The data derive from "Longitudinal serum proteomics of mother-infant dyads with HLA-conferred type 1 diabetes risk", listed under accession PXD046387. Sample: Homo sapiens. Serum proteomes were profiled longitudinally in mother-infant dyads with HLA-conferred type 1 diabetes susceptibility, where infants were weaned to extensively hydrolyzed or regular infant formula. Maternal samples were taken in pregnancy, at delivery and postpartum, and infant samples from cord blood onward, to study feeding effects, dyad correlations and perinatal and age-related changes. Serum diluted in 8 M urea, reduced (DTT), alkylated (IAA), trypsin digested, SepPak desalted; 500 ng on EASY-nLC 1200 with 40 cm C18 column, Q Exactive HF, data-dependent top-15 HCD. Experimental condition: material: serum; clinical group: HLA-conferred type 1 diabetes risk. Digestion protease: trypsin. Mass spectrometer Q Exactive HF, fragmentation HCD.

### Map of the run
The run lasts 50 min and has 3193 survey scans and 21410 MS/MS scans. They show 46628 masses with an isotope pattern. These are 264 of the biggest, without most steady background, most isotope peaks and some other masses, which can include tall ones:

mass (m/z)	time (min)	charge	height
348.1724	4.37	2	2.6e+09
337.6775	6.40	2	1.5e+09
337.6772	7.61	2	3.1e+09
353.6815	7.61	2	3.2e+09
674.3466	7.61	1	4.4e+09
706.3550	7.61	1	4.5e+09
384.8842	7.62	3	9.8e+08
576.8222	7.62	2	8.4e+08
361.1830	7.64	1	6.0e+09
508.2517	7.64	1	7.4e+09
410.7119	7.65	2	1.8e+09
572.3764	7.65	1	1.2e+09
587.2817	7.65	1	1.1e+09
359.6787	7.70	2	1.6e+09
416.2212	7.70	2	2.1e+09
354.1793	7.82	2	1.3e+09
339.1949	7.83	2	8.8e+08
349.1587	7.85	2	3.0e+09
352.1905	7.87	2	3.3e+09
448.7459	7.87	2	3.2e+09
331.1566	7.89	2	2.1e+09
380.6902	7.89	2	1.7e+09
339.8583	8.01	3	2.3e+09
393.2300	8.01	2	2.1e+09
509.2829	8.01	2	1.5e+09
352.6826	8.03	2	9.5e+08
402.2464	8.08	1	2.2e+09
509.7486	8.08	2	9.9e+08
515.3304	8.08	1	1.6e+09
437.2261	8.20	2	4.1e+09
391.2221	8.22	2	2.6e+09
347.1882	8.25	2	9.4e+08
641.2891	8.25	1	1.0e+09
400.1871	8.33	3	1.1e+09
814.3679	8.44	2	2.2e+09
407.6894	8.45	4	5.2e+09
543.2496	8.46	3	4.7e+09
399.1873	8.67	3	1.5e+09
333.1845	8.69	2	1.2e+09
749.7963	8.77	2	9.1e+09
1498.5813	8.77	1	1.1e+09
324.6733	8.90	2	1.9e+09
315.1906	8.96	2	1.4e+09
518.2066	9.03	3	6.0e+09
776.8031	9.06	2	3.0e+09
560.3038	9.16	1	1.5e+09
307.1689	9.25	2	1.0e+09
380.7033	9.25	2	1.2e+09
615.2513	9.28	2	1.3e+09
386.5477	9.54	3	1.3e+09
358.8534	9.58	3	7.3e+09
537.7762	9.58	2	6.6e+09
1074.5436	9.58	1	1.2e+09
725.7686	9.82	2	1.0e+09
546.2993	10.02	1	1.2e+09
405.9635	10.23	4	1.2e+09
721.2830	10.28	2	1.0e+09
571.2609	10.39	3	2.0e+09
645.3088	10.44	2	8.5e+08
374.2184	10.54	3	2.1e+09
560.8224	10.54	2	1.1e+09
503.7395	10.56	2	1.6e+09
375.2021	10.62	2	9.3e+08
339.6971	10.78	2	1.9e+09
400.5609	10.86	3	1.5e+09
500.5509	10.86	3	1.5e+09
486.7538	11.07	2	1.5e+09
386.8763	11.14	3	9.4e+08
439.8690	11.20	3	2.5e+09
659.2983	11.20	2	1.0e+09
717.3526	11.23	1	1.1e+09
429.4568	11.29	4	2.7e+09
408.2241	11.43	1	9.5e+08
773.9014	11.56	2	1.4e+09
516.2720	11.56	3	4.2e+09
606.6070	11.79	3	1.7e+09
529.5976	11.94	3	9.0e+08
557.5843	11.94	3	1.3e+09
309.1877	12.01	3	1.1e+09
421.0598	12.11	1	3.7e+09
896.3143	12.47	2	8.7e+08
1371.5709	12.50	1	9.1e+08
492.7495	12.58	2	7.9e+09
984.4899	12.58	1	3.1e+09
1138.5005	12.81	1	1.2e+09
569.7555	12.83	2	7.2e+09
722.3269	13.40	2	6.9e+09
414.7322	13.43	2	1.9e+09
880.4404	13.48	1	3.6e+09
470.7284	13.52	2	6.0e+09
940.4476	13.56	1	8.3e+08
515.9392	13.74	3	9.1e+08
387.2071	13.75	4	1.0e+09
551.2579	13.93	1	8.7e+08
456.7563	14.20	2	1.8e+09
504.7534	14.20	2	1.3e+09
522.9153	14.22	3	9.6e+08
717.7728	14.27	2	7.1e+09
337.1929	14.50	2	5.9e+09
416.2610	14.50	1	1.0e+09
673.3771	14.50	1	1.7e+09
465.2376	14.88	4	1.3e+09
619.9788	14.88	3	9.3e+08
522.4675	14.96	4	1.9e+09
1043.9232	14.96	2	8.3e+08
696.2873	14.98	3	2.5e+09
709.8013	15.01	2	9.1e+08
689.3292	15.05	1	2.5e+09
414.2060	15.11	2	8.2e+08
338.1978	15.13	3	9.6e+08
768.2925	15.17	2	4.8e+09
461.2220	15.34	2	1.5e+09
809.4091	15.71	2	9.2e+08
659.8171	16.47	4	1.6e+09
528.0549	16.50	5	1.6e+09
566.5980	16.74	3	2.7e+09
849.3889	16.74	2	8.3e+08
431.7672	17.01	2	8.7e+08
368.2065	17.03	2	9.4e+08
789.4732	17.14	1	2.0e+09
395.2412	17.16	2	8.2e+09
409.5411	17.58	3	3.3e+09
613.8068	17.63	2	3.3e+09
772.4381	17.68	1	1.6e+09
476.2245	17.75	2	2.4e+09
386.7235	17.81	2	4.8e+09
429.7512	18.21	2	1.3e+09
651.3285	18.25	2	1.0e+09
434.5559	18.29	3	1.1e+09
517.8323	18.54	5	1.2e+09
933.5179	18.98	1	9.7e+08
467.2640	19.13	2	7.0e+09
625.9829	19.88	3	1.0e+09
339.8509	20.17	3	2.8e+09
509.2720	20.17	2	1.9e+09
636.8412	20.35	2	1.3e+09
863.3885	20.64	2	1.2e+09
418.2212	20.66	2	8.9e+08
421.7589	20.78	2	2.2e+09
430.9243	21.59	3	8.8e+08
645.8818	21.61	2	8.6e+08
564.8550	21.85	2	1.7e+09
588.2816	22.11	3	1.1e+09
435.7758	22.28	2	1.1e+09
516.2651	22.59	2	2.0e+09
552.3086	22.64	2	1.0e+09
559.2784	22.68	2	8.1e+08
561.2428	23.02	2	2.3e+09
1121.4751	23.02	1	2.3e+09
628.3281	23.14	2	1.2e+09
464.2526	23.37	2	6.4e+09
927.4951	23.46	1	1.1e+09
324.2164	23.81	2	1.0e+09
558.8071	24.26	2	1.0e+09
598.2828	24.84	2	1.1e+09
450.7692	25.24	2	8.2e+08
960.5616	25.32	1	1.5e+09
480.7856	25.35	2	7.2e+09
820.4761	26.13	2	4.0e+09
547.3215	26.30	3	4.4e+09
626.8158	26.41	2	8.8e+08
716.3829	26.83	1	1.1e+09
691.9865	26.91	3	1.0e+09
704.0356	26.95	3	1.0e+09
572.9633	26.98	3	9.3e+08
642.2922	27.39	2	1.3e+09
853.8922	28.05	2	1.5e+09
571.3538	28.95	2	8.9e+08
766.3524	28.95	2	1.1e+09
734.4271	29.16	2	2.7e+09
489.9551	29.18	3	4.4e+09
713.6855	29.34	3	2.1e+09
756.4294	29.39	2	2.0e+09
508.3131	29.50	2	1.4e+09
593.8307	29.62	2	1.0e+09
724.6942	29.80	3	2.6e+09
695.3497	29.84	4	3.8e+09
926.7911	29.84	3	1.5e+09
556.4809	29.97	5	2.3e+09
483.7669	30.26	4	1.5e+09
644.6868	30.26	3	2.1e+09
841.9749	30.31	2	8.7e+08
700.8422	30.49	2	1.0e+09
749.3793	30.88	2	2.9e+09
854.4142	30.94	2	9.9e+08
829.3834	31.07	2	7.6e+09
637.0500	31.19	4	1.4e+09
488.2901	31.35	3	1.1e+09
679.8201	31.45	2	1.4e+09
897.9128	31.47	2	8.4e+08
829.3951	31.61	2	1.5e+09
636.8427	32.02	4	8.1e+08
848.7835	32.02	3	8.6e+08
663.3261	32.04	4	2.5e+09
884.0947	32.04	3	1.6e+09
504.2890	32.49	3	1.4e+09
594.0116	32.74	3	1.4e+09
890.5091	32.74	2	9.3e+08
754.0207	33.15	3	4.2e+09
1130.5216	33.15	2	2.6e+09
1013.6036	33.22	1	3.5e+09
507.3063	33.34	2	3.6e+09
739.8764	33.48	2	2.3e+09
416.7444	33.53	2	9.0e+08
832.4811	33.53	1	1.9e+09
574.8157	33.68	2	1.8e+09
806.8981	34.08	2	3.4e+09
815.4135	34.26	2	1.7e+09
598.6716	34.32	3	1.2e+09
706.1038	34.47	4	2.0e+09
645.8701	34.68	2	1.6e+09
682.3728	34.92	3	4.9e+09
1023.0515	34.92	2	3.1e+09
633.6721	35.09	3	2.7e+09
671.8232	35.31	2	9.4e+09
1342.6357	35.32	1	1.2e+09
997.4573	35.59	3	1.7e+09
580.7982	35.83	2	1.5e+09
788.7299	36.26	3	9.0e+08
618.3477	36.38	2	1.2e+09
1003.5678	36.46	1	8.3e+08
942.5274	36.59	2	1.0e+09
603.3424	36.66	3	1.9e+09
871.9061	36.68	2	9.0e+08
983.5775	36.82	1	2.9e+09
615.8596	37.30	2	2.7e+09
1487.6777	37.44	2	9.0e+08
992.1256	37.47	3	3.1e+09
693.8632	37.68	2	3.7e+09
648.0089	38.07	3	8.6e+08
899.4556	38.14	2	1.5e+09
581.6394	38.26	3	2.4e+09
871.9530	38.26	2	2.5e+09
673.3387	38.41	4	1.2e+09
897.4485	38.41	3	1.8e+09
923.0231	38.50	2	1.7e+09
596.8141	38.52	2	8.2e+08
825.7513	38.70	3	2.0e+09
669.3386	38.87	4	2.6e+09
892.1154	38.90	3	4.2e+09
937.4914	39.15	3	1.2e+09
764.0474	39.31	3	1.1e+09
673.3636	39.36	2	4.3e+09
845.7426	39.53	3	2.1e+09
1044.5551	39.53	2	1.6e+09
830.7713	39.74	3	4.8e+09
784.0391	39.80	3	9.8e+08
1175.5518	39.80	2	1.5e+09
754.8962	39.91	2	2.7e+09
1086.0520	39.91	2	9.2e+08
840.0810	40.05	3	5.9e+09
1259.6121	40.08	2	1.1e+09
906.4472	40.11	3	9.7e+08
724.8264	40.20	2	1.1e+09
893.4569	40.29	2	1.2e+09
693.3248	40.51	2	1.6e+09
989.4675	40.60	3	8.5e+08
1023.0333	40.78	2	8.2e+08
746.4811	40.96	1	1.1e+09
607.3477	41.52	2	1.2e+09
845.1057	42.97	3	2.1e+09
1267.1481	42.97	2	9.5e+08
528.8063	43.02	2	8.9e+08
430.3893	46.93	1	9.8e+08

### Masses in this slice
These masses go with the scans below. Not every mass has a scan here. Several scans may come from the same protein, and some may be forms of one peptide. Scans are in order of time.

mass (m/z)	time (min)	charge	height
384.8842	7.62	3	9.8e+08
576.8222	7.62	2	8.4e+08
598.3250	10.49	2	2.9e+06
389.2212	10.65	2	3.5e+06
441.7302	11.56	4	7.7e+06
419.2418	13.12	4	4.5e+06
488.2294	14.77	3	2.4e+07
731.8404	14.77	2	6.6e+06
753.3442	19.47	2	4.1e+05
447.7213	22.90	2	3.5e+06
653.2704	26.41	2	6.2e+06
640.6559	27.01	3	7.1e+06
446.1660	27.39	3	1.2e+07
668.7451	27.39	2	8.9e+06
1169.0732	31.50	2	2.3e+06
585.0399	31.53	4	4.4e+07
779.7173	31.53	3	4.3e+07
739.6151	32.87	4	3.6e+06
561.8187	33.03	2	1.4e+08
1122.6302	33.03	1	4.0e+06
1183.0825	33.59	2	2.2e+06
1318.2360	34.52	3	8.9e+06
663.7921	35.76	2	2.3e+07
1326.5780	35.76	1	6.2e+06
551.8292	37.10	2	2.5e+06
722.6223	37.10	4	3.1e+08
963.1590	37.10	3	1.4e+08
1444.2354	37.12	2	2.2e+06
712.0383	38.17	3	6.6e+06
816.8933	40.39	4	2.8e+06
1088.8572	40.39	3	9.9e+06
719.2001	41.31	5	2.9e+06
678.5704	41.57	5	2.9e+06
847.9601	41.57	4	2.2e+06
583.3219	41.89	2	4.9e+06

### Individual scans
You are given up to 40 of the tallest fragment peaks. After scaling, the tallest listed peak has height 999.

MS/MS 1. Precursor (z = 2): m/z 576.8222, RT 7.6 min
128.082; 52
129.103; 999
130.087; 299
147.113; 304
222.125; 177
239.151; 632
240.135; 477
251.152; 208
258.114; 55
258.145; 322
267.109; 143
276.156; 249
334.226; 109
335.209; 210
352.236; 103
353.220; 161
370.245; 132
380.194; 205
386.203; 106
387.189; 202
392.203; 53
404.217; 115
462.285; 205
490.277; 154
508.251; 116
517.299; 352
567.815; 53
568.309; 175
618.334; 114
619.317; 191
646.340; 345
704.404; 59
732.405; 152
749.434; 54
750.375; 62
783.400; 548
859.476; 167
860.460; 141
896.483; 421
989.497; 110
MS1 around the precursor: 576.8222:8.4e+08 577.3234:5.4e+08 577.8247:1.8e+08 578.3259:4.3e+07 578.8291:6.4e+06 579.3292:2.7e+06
Best candidate: QKLHELQEK
Confidence in the match: 0.99
Other candidates: -
Fragment matches:
| m/z | ion |
|---|---|
| 129.103 | y1-H2O |
| 239.151 | b2-H2O |
| 783.400 | y6 |
| 240.135 | b2-NH3 |
| 896.483 | y7 |
| 517.299 | y4 |
| 646.340 | y5 |
| 258.145 | y2-H2O |
| 147.113 | y1 |
| 130.087 | y1-NH3 |
| 276.156 | y2 |
| 251.152 | internal-LH |
| 380.194 | internal-LHE |
| 387.189 | y3-NH3 |
| 619.317 | b5-NH3 |
| 568.309 | p-NH3^2+ |
| 859.476 | b7-H2O |
| 353.220 | b3-NH3 |
| 490.277 | b4-NH3 |
| 732.405 | b6-NH3 |
| 267.109 | internal-HE |
| 860.460 | b7-NH3 |
| 370.245 | b3 |
| 508.251 | internal-HELQ |
| 404.217 | y3 |
| 618.334 | b5-H2O |
| 989.497 | b8-NH3 |
| 386.203 | y3-H2O |
| 352.236 | b3-H2O |
| 749.434 | b6 |
| 567.815 | p-H2O^2+ |
| 392.203 | y6^2+ |

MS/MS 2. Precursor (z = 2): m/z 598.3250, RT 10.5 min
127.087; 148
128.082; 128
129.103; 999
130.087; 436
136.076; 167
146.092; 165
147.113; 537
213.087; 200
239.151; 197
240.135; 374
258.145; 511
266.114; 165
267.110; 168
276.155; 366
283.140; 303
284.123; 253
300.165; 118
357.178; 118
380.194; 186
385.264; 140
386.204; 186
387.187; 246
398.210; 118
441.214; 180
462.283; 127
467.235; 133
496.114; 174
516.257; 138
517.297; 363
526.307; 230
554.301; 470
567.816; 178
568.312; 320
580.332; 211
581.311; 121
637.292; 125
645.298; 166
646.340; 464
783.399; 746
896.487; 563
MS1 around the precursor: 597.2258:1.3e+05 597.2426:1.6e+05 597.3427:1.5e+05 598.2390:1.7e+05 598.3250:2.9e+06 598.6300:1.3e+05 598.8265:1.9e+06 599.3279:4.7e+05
Against scan 1, this peptide measures about 43.01 Da heavier. Recurring here: scan 1's y1, y2, y4, y5, y6 and y7.
Best candidate: [+43.0058]-QKLHELQEK
Confidence in the match: 0.60
Other candidates: QK[+43.0058]LHELQEK (prob. 0.25)
Fragment matches (best match):
| m/z | ion |
|---|---|
| 129.103 | y1-H2O |
| 783.399 | y6 |
| 896.487 | y7 |
| 147.113 | y1 |
| 258.145 | y2-H2O |
| 646.340 | y5 |
| 130.087 | y1-NH3 |
| 276.155 | y2 |
| 517.297 | y4 |
| 283.140 | b2-NH3 |
| 387.187 | y3-NH3 |
| 380.194 | internal-LHE |
| 386.204 | y3-H2O |
| 267.110 | internal-HE |
| 300.165 | b2 |

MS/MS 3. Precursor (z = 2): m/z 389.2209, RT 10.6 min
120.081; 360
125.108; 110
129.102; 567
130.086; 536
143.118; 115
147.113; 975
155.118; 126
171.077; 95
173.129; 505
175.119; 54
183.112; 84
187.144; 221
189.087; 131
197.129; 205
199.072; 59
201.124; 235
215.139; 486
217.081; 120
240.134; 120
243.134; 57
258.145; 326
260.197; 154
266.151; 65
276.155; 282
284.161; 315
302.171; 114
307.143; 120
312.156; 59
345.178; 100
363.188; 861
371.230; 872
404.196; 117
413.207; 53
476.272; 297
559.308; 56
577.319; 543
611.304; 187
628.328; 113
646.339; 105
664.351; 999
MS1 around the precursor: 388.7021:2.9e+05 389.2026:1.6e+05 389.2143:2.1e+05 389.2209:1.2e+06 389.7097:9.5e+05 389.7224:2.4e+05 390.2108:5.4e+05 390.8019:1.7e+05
Best candidate: LSTLSEK
Confidence in the match: 0.99
Other candidates: -
Fragment matches:
| m/z | ion |
|---|---|
| 664.351 | y6 |
| 147.113 | y1 |
| 363.188 | y3 |
| 129.102 | y1-H2O |
| 577.319 | y5 |
| 130.086 | y1-NH3 |
| 173.129 | a2 |
| 215.139 | internal-TL |
| 258.145 | y2-H2O |
| 284.161 | b3-H2O |
| 476.272 | y4 |
| 276.155 | y2 |
| 201.124 | b2 |
| 187.144 | internal-TL-CO |
| 197.129 | internal-TL-H2O |
| 189.087 | internal-ST |
| 217.081 | internal-SE |
| 302.171 | b3 |
| 646.339 | y6-H2O |
| 345.178 | y3-H2O |
| 171.077 | internal-ST-H2O |
| 183.112 | b2-H2O |
| 199.072 | internal-SE-H2O |
| 559.308 | y5-H2O |

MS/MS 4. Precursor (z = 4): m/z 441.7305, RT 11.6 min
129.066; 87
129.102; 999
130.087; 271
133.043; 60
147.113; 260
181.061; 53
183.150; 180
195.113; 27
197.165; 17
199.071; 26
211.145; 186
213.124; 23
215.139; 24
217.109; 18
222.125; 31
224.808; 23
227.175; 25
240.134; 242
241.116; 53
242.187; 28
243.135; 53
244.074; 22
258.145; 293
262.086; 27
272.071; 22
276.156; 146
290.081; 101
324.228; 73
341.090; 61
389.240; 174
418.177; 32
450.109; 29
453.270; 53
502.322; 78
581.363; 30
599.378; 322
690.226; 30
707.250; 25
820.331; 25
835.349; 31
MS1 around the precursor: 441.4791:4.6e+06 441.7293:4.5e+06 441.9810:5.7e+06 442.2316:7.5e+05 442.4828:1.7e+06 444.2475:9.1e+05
Best candidate: unassigned

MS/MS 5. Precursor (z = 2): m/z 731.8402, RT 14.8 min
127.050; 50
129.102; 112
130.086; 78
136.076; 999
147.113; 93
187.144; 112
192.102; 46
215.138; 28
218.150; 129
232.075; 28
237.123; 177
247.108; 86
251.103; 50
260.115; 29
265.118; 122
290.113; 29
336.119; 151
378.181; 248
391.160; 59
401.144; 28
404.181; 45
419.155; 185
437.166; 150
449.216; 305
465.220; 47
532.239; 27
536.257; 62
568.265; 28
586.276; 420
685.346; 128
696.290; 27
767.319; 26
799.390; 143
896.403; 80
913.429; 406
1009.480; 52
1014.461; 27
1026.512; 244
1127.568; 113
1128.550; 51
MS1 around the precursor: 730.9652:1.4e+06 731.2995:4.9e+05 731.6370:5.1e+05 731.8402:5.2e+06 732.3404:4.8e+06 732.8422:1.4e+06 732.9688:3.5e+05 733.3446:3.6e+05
Best candidate: GDYTLNNVHAC[+57.0215]AK
Confidence in the match: 0.99
Other candidates: -
Fragment matches:
| m/z | ion |
|---|---|
| 136.076 | Y immonium |
| 586.276 | y5 |
| 913.429 | y8 |
| 449.216 | y4 |
| 378.181 | y3 |
| 1026.512 | y9 |
| 419.155 | b4-H2O |
| 237.123 | internal-YT-CO |
| 336.119 | b3 |
| 437.166 | b4 |
| 799.390 | y7 |
| 218.150 | y2 |
| 685.346 | y6 |
| 265.118 | internal-YT |
| 1127.568 | y10 |
| 187.144 | internal-TL-CO |
| 129.102 | y1-H2O |
| 147.113 | y1 |
| 247.108 | internal-YT-H2O |
| 896.403 | y8-NH3 |
| 130.086 | y1-NH3 |
| 1009.480 | y9-NH3 |
| 465.220 | internal-NNVH |
| 232.075 | internal-AC[+57.0215] |
| 215.138 | internal-TL |
| 1014.461 | b9 |
| 532.239 | b5-H2O |

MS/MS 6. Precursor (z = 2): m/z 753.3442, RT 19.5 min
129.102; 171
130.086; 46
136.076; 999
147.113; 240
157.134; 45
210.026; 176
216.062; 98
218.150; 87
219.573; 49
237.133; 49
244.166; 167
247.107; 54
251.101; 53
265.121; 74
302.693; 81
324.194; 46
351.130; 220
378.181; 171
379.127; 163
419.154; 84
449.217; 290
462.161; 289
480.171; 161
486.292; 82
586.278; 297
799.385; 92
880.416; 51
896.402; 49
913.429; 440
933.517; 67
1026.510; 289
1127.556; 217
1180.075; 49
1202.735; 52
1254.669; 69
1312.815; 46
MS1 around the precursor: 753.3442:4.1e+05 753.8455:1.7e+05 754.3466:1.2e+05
Against scan 5, the neutral mass is about 43.01 Da heavier. Shared peaks include scan 5's y2, y3, y4, y5, y7, y8, y9 and y10. Moved by the same mass: that scan's b3 to 379.127, b4 to 480.171.
Best candidate: [+43.0058]-GDYTLNNVHAC[+57.0215]AK
Confidence in the match: 0.90
Other candidates: -
Fragment matches:
| m/z | ion |
|---|---|
| 136.076 | Y immonium |
| 913.429 | y8 |
| 586.278 | y5 |
| 449.217 | y4 |
| 462.161 | b4-H2O |
| 1026.510 | y9 |
| 147.113 | y1 |
| 351.130 | a3 |
| 1127.556 | y10 |
| 129.102 | y1-H2O |
| 378.181 | y3 |
| 379.127 | b3 |
| 480.171 | b4 |
| 216.062 | b2 |
| 799.385 | y7 |
| 218.150 | y2 |
| 237.133 | internal-VH |
| 896.402 | y8-NH3 |
| 130.086 | y1-NH3 |

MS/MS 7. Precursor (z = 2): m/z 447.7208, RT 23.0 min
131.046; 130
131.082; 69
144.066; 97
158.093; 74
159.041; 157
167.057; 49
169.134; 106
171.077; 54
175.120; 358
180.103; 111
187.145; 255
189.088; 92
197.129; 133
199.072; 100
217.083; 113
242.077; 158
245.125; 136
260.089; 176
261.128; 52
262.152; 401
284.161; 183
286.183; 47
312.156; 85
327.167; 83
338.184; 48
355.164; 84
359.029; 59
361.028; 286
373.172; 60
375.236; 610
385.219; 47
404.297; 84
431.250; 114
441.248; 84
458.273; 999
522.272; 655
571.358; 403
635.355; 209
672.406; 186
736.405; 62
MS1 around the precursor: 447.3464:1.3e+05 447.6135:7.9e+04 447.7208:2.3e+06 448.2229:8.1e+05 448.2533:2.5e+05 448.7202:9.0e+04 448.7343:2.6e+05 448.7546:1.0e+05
Best candidate: [+43.0058]-DTLM[+15.9949]ISR
Confidence in the match: 0.90
Other candidates: -
Fragment matches:
| m/z | ion |
|---|---|
| 458.273 | y4-CH4SO |
| 522.272 | y4 |
| 375.236 | y3 |
| 571.358 | y5-CH4SO |
| 262.152 | y2 |
| 175.120 | y1 |
| 635.355 | y5 |
| 672.406 | y6-CH4SO |
| 260.089 | b2 |
| 242.077 | b2-H2O |
| 159.041 | b1 |
| 245.125 | y2-NH3 |
| 131.046 | a1 |
| 355.164 | b3-H2O |
| 158.093 | y1-NH3 |
| 736.405 | y6 |
| 373.172 | b3 |
| 261.128 | internal-LM[+15.9949] |

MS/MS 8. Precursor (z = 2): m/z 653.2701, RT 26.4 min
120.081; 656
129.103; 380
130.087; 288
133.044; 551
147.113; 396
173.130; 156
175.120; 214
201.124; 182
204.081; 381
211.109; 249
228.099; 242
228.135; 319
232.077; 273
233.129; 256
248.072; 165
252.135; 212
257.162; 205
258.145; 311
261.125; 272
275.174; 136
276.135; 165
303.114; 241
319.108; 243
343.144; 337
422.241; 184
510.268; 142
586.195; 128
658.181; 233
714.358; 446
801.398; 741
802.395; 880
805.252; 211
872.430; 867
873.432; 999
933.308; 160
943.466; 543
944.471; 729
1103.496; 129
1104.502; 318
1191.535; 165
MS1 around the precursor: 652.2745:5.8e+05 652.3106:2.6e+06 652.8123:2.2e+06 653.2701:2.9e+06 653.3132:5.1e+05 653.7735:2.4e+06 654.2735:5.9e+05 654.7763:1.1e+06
Best candidate: VQPYLDDFQK, carrying an iron(III) ion in place of three protons (+52.911 Da) at an undetermined site
Confidence in the match: 0.40
Other candidates: -
Fragment matches:
| m/z | ion |
|---|---|
| 120.081 | F immonium |
| 147.113 | y1 |
| 129.103 | y1-H2O |
| 228.135 | b2 |
| 258.145 | y2-NH3 |
| 130.087 | y1-NH3 |
| 211.109 | b2-NH3 |
| 257.162 | y2-H2O |
| 422.241 | y3 |
| 275.174 | y2 |

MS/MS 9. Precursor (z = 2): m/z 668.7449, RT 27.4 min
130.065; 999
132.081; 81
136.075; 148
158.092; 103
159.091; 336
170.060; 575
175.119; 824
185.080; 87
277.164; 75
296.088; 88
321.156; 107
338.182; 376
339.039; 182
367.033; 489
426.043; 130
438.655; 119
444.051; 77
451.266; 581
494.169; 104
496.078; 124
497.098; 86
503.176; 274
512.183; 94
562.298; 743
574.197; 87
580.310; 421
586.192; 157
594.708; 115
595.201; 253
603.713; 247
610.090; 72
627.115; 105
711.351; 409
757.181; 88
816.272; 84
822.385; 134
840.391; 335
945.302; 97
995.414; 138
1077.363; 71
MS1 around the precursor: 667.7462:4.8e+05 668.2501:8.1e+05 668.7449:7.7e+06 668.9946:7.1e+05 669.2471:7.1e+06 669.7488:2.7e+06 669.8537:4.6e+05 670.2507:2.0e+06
Best candidate: WQEEMELYR, carrying an iron(III) ion in place of three protons (+52.911 Da) at an undetermined site
Confidence in the match: 0.90
Other candidates: -
Fragment matches:
| m/z | ion |
|---|---|
| 175.119 | y1 |
| 562.298 | y4-H2O |
| 451.266 | y3 |
| 580.310 | y4 |
| 711.351 | y5 |
| 338.182 | y2 |
| 159.091 | W immonium |
| 840.391 | y6 |
| 136.075 | Y immonium |
| 822.385 | y6-H2O |
| 321.156 | y2-NH3 |
| 158.092 | y1-NH3 |
| 757.181 | b5 |
| 497.098 | b3 |

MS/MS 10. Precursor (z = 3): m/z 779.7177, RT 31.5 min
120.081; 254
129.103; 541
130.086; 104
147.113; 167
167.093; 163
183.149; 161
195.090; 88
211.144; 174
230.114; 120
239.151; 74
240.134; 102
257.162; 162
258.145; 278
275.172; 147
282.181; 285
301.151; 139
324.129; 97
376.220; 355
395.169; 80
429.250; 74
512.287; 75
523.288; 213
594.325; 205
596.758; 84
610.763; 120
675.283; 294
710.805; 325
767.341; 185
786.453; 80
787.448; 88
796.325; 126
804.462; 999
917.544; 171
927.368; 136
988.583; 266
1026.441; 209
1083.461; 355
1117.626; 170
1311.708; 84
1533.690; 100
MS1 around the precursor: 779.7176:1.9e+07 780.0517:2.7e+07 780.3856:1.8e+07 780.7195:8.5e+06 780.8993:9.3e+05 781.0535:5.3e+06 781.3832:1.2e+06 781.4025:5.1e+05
Best candidate: KGDTFSC[+57.0215]MVGHEALPLAFTQK
Confidence in the match: 0.99
Other candidates: -
Fragment matches:
| m/z | ion |
|---|---|
| 804.462 | y7 |
| 129.103 | y1-H2O |
| 1083.461 | b10 |
| 376.220 | y3 |
| 710.805 | b13^2+ |
| 675.283 | b12^2+ |
| 282.181 | internal-ALP |
| 258.145 | y2-NH3 |
| 988.583 | y9 |
| 120.081 | F immonium |
| 523.288 | y4 |
| 1026.441 | b9 |
| 594.325 | y5 |
| 767.341 | b14^2+ |
| 211.144 | internal-LP |
| 917.544 | y8 |
| 1117.626 | y10 |
| 147.113 | y1 |
| 257.162 | y2-H2O |
| 183.149 | internal-LP-CO |
| 275.172 | y2 |
| 301.151 | b3 |
| 927.368 | b8 |
| 796.325 | b7 |
| 230.114 | internal-TQ |
| 610.763 | b11^2+ |
| 130.086 | y1-NH3 |
| 1533.690 | b14 |
| 324.129 | internal-GHE |
| 1311.708 | y12 |
| 395.169 | internal-GHEA |
| 786.453 | y7-H2O |
| 429.250 | internal-PLAF |

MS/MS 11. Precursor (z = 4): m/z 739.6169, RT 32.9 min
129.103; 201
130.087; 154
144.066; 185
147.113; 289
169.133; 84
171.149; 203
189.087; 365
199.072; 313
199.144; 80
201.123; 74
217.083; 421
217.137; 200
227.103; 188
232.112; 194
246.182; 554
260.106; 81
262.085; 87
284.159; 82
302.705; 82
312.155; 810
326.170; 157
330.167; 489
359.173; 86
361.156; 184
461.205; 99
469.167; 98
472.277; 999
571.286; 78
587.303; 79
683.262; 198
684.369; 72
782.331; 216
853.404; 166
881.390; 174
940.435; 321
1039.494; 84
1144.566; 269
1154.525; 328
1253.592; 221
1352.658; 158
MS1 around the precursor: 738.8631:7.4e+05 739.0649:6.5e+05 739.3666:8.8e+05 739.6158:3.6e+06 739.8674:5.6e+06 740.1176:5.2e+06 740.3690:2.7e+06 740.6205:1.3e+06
Best candidate: DTLMISRTPEVTC[+57.0215]VVVDVSHEDPEVK
Confidence in the match: 0.99
Other candidates: -
Fragment matches:
| m/z | ion |
|---|---|
| 472.277 | y4 |
| 312.155 | b3-H2O |
| 246.182 | y2 |
| 330.167 | b3 |
| 217.083 | b2 |
| 189.087 | a2 |
| 1154.525 | y10 |
| 940.435 | y8 |
| 199.072 | b2-H2O |
| 147.113 | y1 |
| 1144.566 | b10 |
| 1253.592 | y11 |
| 171.149 | internal-VV-CO |
| 129.103 | y1-H2O |
| 232.112 | internal-C[+57.0215]V-CO |
| 227.103 | internal-PE |
| 361.156 | internal-VTC[+57.0215] |
| 853.404 | y7 |
| 1352.658 | y12 |
| 326.170 | internal-PEV |
| 130.087 | y1-NH3 |
| 461.205 | b4 |
| 469.167 | internal-SHED |
| 262.085 | internal-TC[+57.0215] |
| 359.173 | internal-C[+57.0215]VV |
| 1039.494 | y9 |
| 260.106 | internal-C[+57.0215]V |
| 199.144 | internal-VV |
| 587.303 | y5 |
| 201.123 | internal-IS |

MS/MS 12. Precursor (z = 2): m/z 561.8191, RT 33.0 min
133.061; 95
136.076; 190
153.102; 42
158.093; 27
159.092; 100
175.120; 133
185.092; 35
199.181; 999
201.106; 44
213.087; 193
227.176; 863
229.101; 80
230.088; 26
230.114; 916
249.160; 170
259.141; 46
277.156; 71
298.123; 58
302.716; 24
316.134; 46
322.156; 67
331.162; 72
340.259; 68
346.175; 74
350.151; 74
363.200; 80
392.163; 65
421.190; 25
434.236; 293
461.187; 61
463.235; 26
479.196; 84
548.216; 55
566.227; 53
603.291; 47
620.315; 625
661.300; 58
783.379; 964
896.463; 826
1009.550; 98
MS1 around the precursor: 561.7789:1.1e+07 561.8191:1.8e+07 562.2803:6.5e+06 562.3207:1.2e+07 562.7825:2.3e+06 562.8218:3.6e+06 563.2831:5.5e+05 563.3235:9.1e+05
Best candidate: LLIYWASTR
Confidence in the match: 0.99
Other candidates: -
Fragment matches:
| m/z | ion |
|---|---|
| 199.181 | a2 |
| 783.379 | y6 |
| 227.176 | b2 |
| 896.463 | y7 |
| 620.315 | y5 |
| 434.236 | y4 |
| 136.076 | Y immonium |
| 249.160 | internal-IY-CO |
| 175.120 | y1 |
| 159.092 | W immonium |
| 1009.550 | y8 |
| 363.200 | y3 |
| 350.151 | internal-YW |
| 346.175 | y3-NH3 |
| 277.156 | internal-IY |
| 340.259 | b3 |
| 322.156 | internal-YW-CO |
| 603.291 | y5-NH3 |
| 259.141 | y2-NH3 |
| 158.093 | y1-NH3 |
| 463.235 | internal-IYW |
| 421.190 | internal-YWA |

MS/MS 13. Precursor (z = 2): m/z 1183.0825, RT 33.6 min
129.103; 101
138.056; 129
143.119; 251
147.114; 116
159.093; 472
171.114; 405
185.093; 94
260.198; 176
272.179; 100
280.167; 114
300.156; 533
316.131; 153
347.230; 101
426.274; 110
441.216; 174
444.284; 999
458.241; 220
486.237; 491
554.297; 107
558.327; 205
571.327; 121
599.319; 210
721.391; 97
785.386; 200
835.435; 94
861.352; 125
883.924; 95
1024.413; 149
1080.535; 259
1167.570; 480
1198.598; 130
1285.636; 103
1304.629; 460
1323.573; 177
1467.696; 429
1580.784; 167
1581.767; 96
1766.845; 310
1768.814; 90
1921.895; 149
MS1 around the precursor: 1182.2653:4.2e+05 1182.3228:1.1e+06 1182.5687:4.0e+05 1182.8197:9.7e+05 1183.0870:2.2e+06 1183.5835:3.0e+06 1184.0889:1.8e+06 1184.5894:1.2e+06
Best candidate: GLEWIGEIYHSGSTNYNPSLK
Confidence in the match: 0.99
Other candidates: -
Fragment matches:
| m/z | ion |
|---|---|
| 444.284 | y4 |
| 300.156 | b3 |
| 486.237 | b4 |
| 1167.570 | y11 |
| 159.093 | W immonium |
| 1304.629 | y12 |
| 1467.696 | y13 |
| 171.114 | b2 |
| 1766.845 | y16 |
| 1080.535 | y10 |
| 143.119 | a2 |
| 458.241 | a4 |
| 599.319 | b5 |
| 558.327 | y5 |
| 785.386 | b7 |
| 260.198 | y2 |
| 1580.784 | y14 |
| 316.131 | internal-EW |
| 1921.895 | b17 |
| 1198.598 | b10 |
| 571.327 | a5 |
| 147.114 | y1 |
| 426.274 | y4-H2O |
| 1285.636 | b11 |
| 129.103 | y1-H2O |
| 347.230 | y3 |
| 721.391 | y6 |
| 883.924 | y16^2+ |
| 185.093 | internal-PS |
| 835.435 | y7 |

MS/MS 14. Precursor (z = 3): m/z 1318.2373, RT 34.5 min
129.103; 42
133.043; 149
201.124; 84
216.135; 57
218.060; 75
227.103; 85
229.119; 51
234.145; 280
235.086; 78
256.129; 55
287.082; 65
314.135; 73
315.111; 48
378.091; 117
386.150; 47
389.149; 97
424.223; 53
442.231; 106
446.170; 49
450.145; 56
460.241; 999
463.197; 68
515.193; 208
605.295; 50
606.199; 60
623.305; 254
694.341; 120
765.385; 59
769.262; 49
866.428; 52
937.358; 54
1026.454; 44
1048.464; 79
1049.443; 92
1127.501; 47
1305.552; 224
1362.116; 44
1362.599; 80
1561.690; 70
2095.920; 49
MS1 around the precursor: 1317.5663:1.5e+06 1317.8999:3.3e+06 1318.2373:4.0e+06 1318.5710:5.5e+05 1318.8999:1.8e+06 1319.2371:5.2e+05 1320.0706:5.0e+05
Best candidate: DLC[+57.0215]GC[+57.0215]YSVSSVLPGC[+57.0215]AEPWN[+0.9840]HGKTFTC[+57.0215]TAAYPESK isolated at M+2
Confidence in the match: 0.90
Other candidates: -
Fragment matches:
| m/z | ion |
|---|---|
| 460.241 | y4 |
| 234.145 | y2 |
| 623.305 | y5 |
| 515.193 | internal-PGC[+57.0215]AE |
| 133.043 | C(cam) immonium |
| 694.341 | y6 |
| 378.091 | internal-C[+57.0215]GC[+57.0215] |
| 442.231 | y4-H2O |
| 389.149 | b3 |
| 227.103 | internal-EP |
| 201.124 | a2 |
| 218.060 | internal-C[+57.0215]G |
| 314.135 | internal-PES |
| 606.199 | b5 |
| 765.385 | y7 |
| 216.135 | y2-H2O |
| 937.358 | b8-H2O |
| 866.428 | y8 |
| 229.119 | b2 |
| 605.295 | y5-H2O |
| 446.170 | b4 |
| 769.262 | b6 |
| 315.111 | internal-PGC[+57.0215] |
| 1127.501 | y10 |
| 386.150 | internal-PGC[+57.0215]A |
| 1026.454 | y9 |
| 1362.116 | y24^2+ |
| 129.103 | y1-H2O |

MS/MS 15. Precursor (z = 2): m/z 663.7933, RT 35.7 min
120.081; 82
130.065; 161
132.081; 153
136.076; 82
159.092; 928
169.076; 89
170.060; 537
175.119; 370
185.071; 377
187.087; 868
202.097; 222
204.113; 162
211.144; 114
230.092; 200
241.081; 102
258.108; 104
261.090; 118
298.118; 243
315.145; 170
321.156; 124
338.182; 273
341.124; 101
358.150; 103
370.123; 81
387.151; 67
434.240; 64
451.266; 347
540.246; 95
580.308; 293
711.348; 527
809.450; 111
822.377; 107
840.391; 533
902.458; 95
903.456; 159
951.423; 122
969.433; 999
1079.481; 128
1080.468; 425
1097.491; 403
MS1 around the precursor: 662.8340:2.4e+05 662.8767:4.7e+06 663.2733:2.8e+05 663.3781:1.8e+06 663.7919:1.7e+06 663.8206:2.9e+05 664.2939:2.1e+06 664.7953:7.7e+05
Compared with scan 9, the neutral mass is about 9.90 Da lighter. The peaks in common include scan 9's y1, y2, y3, y4, y5 and y6.
Best candidate: [+43.0058]-WQEEMELYR
Confidence in the match: 0.85
Other candidates: -
Fragment matches:
| m/z | ion |
|---|---|
| 969.433 | y7 |
| 159.092 | W immonium |
| 840.391 | y6 |
| 711.348 | y5 |
| 1080.468 | y8-NH3 |
| 1097.491 | y8 |
| 175.119 | y1 |
| 451.266 | y3 |
| 580.308 | y4 |
| 338.182 | y2 |
| 202.097 | a1 |
| 230.092 | b1 |
| 1079.481 | y8-H2O |
| 321.156 | y2-NH3 |
| 951.423 | y7-H2O |
| 261.090 | internal-EM |
| 822.377 | y6-H2O |
| 258.108 | internal-QE |
| 358.150 | b2 |
| 341.124 | b2-NH3 |
| 540.246 | y8-H2O^2+ |
| 136.076 | Y immonium |
| 387.151 | internal-QEE |
| 434.240 | y3-NH3 |

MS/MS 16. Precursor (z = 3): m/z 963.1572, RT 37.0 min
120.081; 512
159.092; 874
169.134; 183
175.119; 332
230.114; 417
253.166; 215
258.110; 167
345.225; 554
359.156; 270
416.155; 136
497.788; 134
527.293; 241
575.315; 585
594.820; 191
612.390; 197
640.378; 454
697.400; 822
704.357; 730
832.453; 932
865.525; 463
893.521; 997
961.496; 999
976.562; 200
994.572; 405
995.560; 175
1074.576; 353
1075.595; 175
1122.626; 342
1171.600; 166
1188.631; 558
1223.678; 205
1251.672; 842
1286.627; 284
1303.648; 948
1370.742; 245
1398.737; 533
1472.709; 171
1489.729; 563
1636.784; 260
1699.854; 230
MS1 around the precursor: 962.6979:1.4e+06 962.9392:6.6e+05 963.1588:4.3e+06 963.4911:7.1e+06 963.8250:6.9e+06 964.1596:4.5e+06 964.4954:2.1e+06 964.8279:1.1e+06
Best candidate: LREQLGPVTQEFWDNLEKETEGLR
Confidence in the match: 0.99
Other candidates: -
Fragment matches:
| m/z | ion |
|---|---|
| 961.496 | y8 |
| 893.521 | b8 |
| 1303.648 | y11 |
| 832.453 | y7 |
| 159.092 | W immonium |
| 1251.672 | b11 |
| 697.400 | b6 |
| 704.357 | y6 |
| 575.315 | y5 |
| 1489.729 | y12 |
| 1188.631 | y10 |
| 345.225 | y3 |
| 1398.737 | b12 |
| 120.081 | F immonium |
| 865.525 | a8 |
| 640.378 | b5 |
| 230.114 | internal-TQ |
| 994.572 | b9 |
| 1074.576 | y9 |
| 1122.626 | b10 |
| 175.119 | y1 |
| 1286.627 | y11-NH3 |
| 359.156 | internal-TQE |
| 1636.784 | y13 |
| 1370.742 | a12 |
| 527.293 | b4 |
| 1699.854 | b14 |
| 253.166 | b2-NH3 |
| 1223.678 | a11 |
| 976.562 | b9-H2O |
| 594.820 | y10^2+ |
| 1472.709 | y12-NH3 |
| 258.110 | internal-EQ |
| 1171.600 | y10-NH3 |
| 416.155 | internal-WDN |
| 497.788 | b9^2+ |

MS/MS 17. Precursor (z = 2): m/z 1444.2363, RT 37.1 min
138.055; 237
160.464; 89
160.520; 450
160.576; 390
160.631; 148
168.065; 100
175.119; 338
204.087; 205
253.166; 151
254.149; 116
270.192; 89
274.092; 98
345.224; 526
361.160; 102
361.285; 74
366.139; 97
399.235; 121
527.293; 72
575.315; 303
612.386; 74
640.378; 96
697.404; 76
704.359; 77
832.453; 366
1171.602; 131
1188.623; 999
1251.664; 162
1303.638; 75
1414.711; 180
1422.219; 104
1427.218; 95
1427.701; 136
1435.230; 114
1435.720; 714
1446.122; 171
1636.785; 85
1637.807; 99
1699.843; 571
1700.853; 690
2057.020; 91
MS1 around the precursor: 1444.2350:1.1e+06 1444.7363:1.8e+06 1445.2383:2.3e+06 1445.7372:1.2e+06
Same neutral mass as scan 16, in a different charge state and at about the same time. Shared peaks include that scan's y1, y3, y5, y6, y7, y10, y11 and y13.
Best candidate: LREQLGPVTQEFWDNLEKETEGLR
Confidence in the match: 0.99
Other candidates: -
Fragment matches:
| m/z | ion |
|---|---|
| 1188.623 | y10 |
| 1435.720 | p-NH3^2+ |
| 1700.853 | b14 13C |
| 1699.843 | b14 |
| 345.224 | y3 |
| 832.453 | y7 |
| 175.119 | y1 |
| 575.315 | y5 |
| 1251.664 | b11 |
| 253.166 | b2-NH3 |
| 1171.602 | y10-NH3 |
| 399.235 | b3 |
| 254.149 | internal-GPV |
| 1435.230 | p-H2O^2+ |
| 640.378 | b5 |
| 270.192 | b2 |
| 1636.785 | y13 |
| 704.359 | y6 |
| 697.404 | b6 |
| 1303.638 | y11 |
| 612.386 | a5 |
| 527.293 | b4 |

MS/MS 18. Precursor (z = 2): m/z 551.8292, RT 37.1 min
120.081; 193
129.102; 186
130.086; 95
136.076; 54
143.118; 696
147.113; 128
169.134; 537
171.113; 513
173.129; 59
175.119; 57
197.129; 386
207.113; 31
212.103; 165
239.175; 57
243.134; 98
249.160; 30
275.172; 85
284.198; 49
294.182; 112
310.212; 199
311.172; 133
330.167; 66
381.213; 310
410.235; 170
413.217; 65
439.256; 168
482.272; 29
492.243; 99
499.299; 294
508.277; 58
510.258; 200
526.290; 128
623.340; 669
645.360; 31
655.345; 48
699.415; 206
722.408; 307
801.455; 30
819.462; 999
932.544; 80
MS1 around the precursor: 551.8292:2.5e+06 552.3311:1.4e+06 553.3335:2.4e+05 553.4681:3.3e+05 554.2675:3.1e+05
Best candidate: GLLPVLESFK
Confidence in the match: 0.99
Other candidates: -
Fragment matches:
| m/z | ion |
|---|---|
| 819.462 | y7 |
| 143.118 | a2 |
| 623.340 | y5 |
| 169.134 | internal-PV-CO |
| 171.113 | b2 |
| 197.129 | internal-PV |
| 381.213 | y3 |
| 722.408 | y6 |
| 510.258 | y4 |
| 310.212 | internal-LPV |
| 120.081 | F immonium |
| 129.102 | y1-H2O |
| 410.235 | y7^2+ |
| 439.256 | internal-PVLE |
| 526.290 | internal-PVLES |
| 147.113 | y1 |
| 294.182 | y2 |
| 492.243 | y4-H2O |
| 243.134 | internal-LE |
| 130.086 | y1-NH3 |
| 932.544 | y8 |
| 330.167 | internal-LES |
| 284.198 | b3 |
| 801.455 | y7-H2O |

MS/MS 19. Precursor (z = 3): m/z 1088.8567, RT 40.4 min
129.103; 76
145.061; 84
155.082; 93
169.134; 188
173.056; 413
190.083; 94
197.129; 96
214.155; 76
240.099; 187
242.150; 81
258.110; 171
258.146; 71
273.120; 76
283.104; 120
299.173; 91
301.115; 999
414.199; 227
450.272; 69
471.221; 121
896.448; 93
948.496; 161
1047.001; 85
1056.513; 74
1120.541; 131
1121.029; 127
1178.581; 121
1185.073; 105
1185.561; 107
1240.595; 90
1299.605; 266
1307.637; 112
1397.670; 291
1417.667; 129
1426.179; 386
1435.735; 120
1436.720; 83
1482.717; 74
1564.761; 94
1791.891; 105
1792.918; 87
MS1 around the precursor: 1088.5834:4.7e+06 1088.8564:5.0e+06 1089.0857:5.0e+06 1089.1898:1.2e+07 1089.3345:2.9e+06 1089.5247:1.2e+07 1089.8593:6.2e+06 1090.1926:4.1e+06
Best candidate: [+43.0058]-EQLGPVTQEFWDNLEKETEGLRQEMSK
Confidence in the match: 0.90
Other candidates: -
Fragment matches:
| m/z | ion |
|---|---|
| 301.115 | b2 |
| 173.056 | b1 |
| 1426.179 | y24^2+ |
| 1397.670 | y23^2+ |
| 1299.605 | y21^2+ |
| 414.199 | b3 |
| 169.134 | internal-PV-CO |
| 240.099 | internal-QE-H2O |
| 258.110 | internal-QE |
| 948.496 | y8 |
| 1120.541 | y18^2+ |
| 1417.667 | y24-NH3^2+ |
| 471.221 | b4 |
| 1178.581 | y10 |
| 1435.735 | y12 |
| 283.104 | b2-H2O |
| 1307.637 | y11 |
| 1185.073 | y19^2+ |
| 1791.891 | y15 |
| 197.129 | internal-PV |
| 1564.761 | y13 |
| 896.448 | b8 |
| 155.082 | internal-GP |
| 299.173 | internal-QLG |
| 1240.595 | y20-NH3^2+ |
| 1047.001 | y17^2+ |
| 145.061 | a1 |
| 242.150 | internal-QL |
| 273.120 | a2 |
| 214.155 | internal-QL-CO |
| 129.103 | y1-H2O |
| 1482.717 | y25^2+ |
| 258.146 | internal-EK |

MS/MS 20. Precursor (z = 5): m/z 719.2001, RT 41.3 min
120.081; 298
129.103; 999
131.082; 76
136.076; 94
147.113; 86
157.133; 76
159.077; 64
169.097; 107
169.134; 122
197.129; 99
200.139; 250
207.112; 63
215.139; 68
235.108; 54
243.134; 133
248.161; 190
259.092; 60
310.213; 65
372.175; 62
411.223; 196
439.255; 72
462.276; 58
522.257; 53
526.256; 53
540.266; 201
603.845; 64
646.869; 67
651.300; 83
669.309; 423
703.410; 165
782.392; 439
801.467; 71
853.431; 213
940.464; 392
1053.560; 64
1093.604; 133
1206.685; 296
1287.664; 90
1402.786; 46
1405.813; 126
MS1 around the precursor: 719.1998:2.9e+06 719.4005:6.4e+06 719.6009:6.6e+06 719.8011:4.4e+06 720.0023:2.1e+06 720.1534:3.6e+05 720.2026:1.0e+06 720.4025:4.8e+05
Best candidate: AKPALEDLRQGLLPVLESFKVSFLSALEEYTK
Confidence in the match: 0.90
Other candidates: -
Fragment matches:
| m/z | ion |
|---|---|
| 129.103 | y1-H2O |
| 782.392 | y6 |
| 669.309 | y5 |
| 940.464 | y8 |
| 120.081 | F immonium |
| 200.139 | b2 |
| 853.431 | y7 |
| 540.266 | y4 |
| 411.223 | y3 |
| 248.161 | y2 |
| 703.410 | b13^2+ |
| 243.134 | internal-LE |
| 1405.813 | b13 |
| 169.134 | internal-PV-CO |
| 169.097 | internal-PA |
| 197.129 | internal-PV |
| 136.076 | Y immonium |
| 147.113 | y1 |
| 651.300 | y5-H2O |
| 131.082 | internal-SA-CO |
| 439.255 | internal-PVLE |
| 801.467 | b15^2+ |
| 215.139 | internal-LE-CO |
| 646.869 | b12^2+ |
| 310.213 | internal-LPV |
| 159.077 | internal-SA |
| 207.112 | internal-SF-CO |
| 372.175 | internal-LEE |
| 259.092 | internal-EE |
| 235.108 | internal-SF |
| 522.257 | y4-H2O |

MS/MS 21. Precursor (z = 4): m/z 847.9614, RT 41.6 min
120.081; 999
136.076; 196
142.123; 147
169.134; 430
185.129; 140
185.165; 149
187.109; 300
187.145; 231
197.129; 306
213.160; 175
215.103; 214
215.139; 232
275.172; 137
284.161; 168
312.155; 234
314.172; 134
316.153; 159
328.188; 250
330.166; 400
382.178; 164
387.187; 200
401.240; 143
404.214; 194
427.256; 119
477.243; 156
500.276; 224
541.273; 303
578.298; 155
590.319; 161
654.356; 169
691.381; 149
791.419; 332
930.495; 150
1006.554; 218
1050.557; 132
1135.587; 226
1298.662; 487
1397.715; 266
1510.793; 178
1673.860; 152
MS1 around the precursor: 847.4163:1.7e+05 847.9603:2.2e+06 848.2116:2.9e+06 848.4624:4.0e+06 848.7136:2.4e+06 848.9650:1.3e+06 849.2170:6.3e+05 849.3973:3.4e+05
Best candidate: LTDVAPVSFFLVLDVVYLVYESKHLHEGAK
Confidence in the match: 0.99
Other candidates: -
Fragment matches:
| m/z | ion |
|---|---|
| 120.081 | F immonium |
| 1298.662 | y11 |
| 330.166 | b3 |
| 791.419 | y7 |
| 197.129 | b2-H2O |
| 541.273 | y5 |
| 187.109 | internal-VS |
| 1397.715 | y12 |
| 328.188 | internal-VLD |
| 312.155 | b3-H2O |
| 215.139 | b2 |
| 187.145 | a2 |
| 1135.587 | y10 |
| 500.276 | b5 |
| 1006.554 | y9 |
| 215.103 | internal-DV |
| 387.187 | y4-NH3 |
| 136.076 | Y immonium |
| 404.214 | y4 |
| 1510.793 | y13 |
| 213.160 | internal-LV |
| 654.356 | y6 |
| 284.161 | internal-PVS |
| 382.178 | internal-SFF |
| 316.153 | internal-TDV |
| 578.298 | internal-PVSFF |
| 1673.860 | y14 |
| 930.495 | b9 |
| 185.165 | internal-LV-CO |
| 691.381 | internal-PVSFFL |
| 275.172 | y3 |
| 314.172 | internal-DVV |
| 1050.557 | y18^2+ |
| 427.256 | internal-VLDV |

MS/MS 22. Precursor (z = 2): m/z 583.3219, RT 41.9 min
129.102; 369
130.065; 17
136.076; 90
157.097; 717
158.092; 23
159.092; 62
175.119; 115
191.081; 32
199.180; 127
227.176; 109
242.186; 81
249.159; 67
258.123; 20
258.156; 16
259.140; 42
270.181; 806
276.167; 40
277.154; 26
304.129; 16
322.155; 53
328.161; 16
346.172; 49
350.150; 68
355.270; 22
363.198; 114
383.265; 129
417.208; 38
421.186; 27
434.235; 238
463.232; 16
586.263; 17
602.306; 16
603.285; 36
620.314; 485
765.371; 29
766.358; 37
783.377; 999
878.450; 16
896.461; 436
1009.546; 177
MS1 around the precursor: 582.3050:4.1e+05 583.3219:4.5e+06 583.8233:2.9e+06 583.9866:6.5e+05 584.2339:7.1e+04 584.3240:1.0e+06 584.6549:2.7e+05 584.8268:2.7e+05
Compared with scan 12, the neutral mass is about 43.01 Da heavier. Recurring here: that scan's y1, y3, y4, y5, y6, y7 and y8. Moved by the same mass: scan 12's b2 to 270.181, b3 to 383.265.
Best candidate: [+43.0058]-LLIYWASTR
Confidence in the match: 0.90
Other candidates: -
Fragment matches:
| m/z | ion |
|---|---|
| 783.377 | y6 |
| 270.181 | b2 |
| 157.097 | b1 |
| 620.314 | y5 |
| 896.461 | y7 |
| 129.102 | a1 |
| 434.235 | y4 |
| 1009.546 | y8 |
| 383.265 | b3 |
| 199.180 | internal-LI-CO |
| 175.119 | y1 |
| 363.198 | y3 |
| 227.176 | internal-LI |
| 136.076 | Y immonium |
| 242.186 | a2 |
| 350.150 | internal-YW |
| 249.159 | internal-IY-CO |
| 159.092 | W immonium |
| 322.155 | internal-YW-CO |
| 346.172 | y3-NH3 |
| 259.140 | y2-NH3 |
| 276.167 | y2 |
| 417.208 | y4-NH3 |
| 766.358 | y6-NH3 |
| 603.285 | y5-NH3 |
| 765.371 | y6-H2O |
| 421.186 | internal-YWA |
| 277.154 | internal-IY |
| 158.092 | y1-NH3 |
| 355.270 | a3 |
| 258.123 | internal-WA |
| 878.450 | y7-H2O |
| 602.306 | y5-H2O |
| 258.156 | y2-H2O |
| 463.232 | internal-IYW |

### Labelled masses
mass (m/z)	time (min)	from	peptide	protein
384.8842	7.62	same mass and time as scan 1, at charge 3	QKLHELQEK	APOA1
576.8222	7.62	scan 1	QKLHELQEK	APOA1
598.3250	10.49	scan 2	[+43.0058]-QKLHELQEK (site uncertain)	APOA1
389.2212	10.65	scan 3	LSTLSEK	APOA1
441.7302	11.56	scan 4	no label	-
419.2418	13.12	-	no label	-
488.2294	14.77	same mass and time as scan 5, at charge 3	GDYTLNNVHAC[+57.0215]AK	C8B
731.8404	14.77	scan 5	GDYTLNNVHAC[+57.0215]AK	C8B
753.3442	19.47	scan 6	[+43.0058]-GDYTLNNVHAC[+57.0215]AK	C8B
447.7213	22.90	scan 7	[+43.0058]-DTLM[+15.9949]ISR	Immunoglobulin gamma-1 heavy chain (P0DOX5) (or a close relative)
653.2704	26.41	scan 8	VQPYLDDFQK + an iron(III) ion in place of three protons (+52.911 Da) (site open) (only a guess)	APOA1, if the peptide is right
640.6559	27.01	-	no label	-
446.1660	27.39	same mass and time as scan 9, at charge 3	WQEEMELYR with an iron(III) ion in place of three protons (+52.911 Da); the site is not settled	APOA1
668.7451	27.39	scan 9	WQEEMELYR and an iron(III) ion in place of three protons (+52.911 Da), position not fixed by the fragments	APOA1
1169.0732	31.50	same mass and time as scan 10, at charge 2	KGDTFSC[+57.0215]MVGHEALPLAFTQK	IGHA1
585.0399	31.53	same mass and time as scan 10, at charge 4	KGDTFSC[+57.0215]MVGHEALPLAFTQK	IGHA1
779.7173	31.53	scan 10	KGDTFSC[+57.0215]MVGHEALPLAFTQK	IGHA1
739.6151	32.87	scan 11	DTLMISRTPEVTC[+57.0215]VVVDVSHEDPEVK	Immunoglobulin gamma-1 heavy chain (P0DOX5) (or a close relative)
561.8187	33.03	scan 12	LLIYWASTR	IGKV4-1
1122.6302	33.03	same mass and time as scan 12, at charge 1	LLIYWASTR	IGKV4-1
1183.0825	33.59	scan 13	GLEWIGEIYHSGSTNYNPSLK	IGHV4-4
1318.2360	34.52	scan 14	DLC[+57.0215]GC[+57.0215]YSVSSVLPGC[+57.0215]AEPWN[+0.9840]HGKTFTC[+57.0215]TAAYPESK isolated at M+2	IGHA1
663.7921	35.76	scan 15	[+43.0058]-WQEEMELYR	APOA1
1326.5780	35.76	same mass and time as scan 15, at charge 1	[+43.0058]-WQEEMELYR	APOA1
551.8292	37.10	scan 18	GLLPVLESFK	APOA1
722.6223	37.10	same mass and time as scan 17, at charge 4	LREQLGPVTQEFWDNLEKETEGLR	APOA1
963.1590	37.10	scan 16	LREQLGPVTQEFWDNLEKETEGLR	APOA1
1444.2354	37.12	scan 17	LREQLGPVTQEFWDNLEKETEGLR	APOA1
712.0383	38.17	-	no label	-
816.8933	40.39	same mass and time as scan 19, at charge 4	[+43.0058]-EQLGPVTQEFWDNLEKETEGLRQEMSK	APOA1
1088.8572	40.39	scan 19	[+43.0058]-EQLGPVTQEFWDNLEKETEGLRQEMSK	APOA1
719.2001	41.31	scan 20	AKPALEDLRQGLLPVLESFKVSFLSALEEYTK	APOA1
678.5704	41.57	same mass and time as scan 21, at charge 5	LTDVAPVSFFLVLDVVYLVYESKHLHEGAK	APOL1
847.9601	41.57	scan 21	LTDVAPVSFFLVLDVVYLVYESKHLHEGAK	APOL1
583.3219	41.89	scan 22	[+43.0058]-LLIYWASTR	IGKV4-1

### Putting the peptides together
- Scans 1, 2, 3, 9, 15, 16, 17, 18, 19 and 20: 7 peptides of Apolipoprotein A-I (APOA1, P02647). These scans cover residues 84-112, 132-140, 156-164 and 224-262 of its 267 residues. Scan 8 may belong here too.
- Scans 7 and 11: 2 peptides of Immunoglobulin gamma-1 heavy chain (P0DOX5). These scans cover residues 251-276 of its 449 residues. Each could also come from a close relative.
- Scans 10 and 14: 2 peptides of Immunoglobulin heavy constant alpha 1 (IGHA1, P01876). These scans cover residues 178-212 and 307-327 of its 398 residues.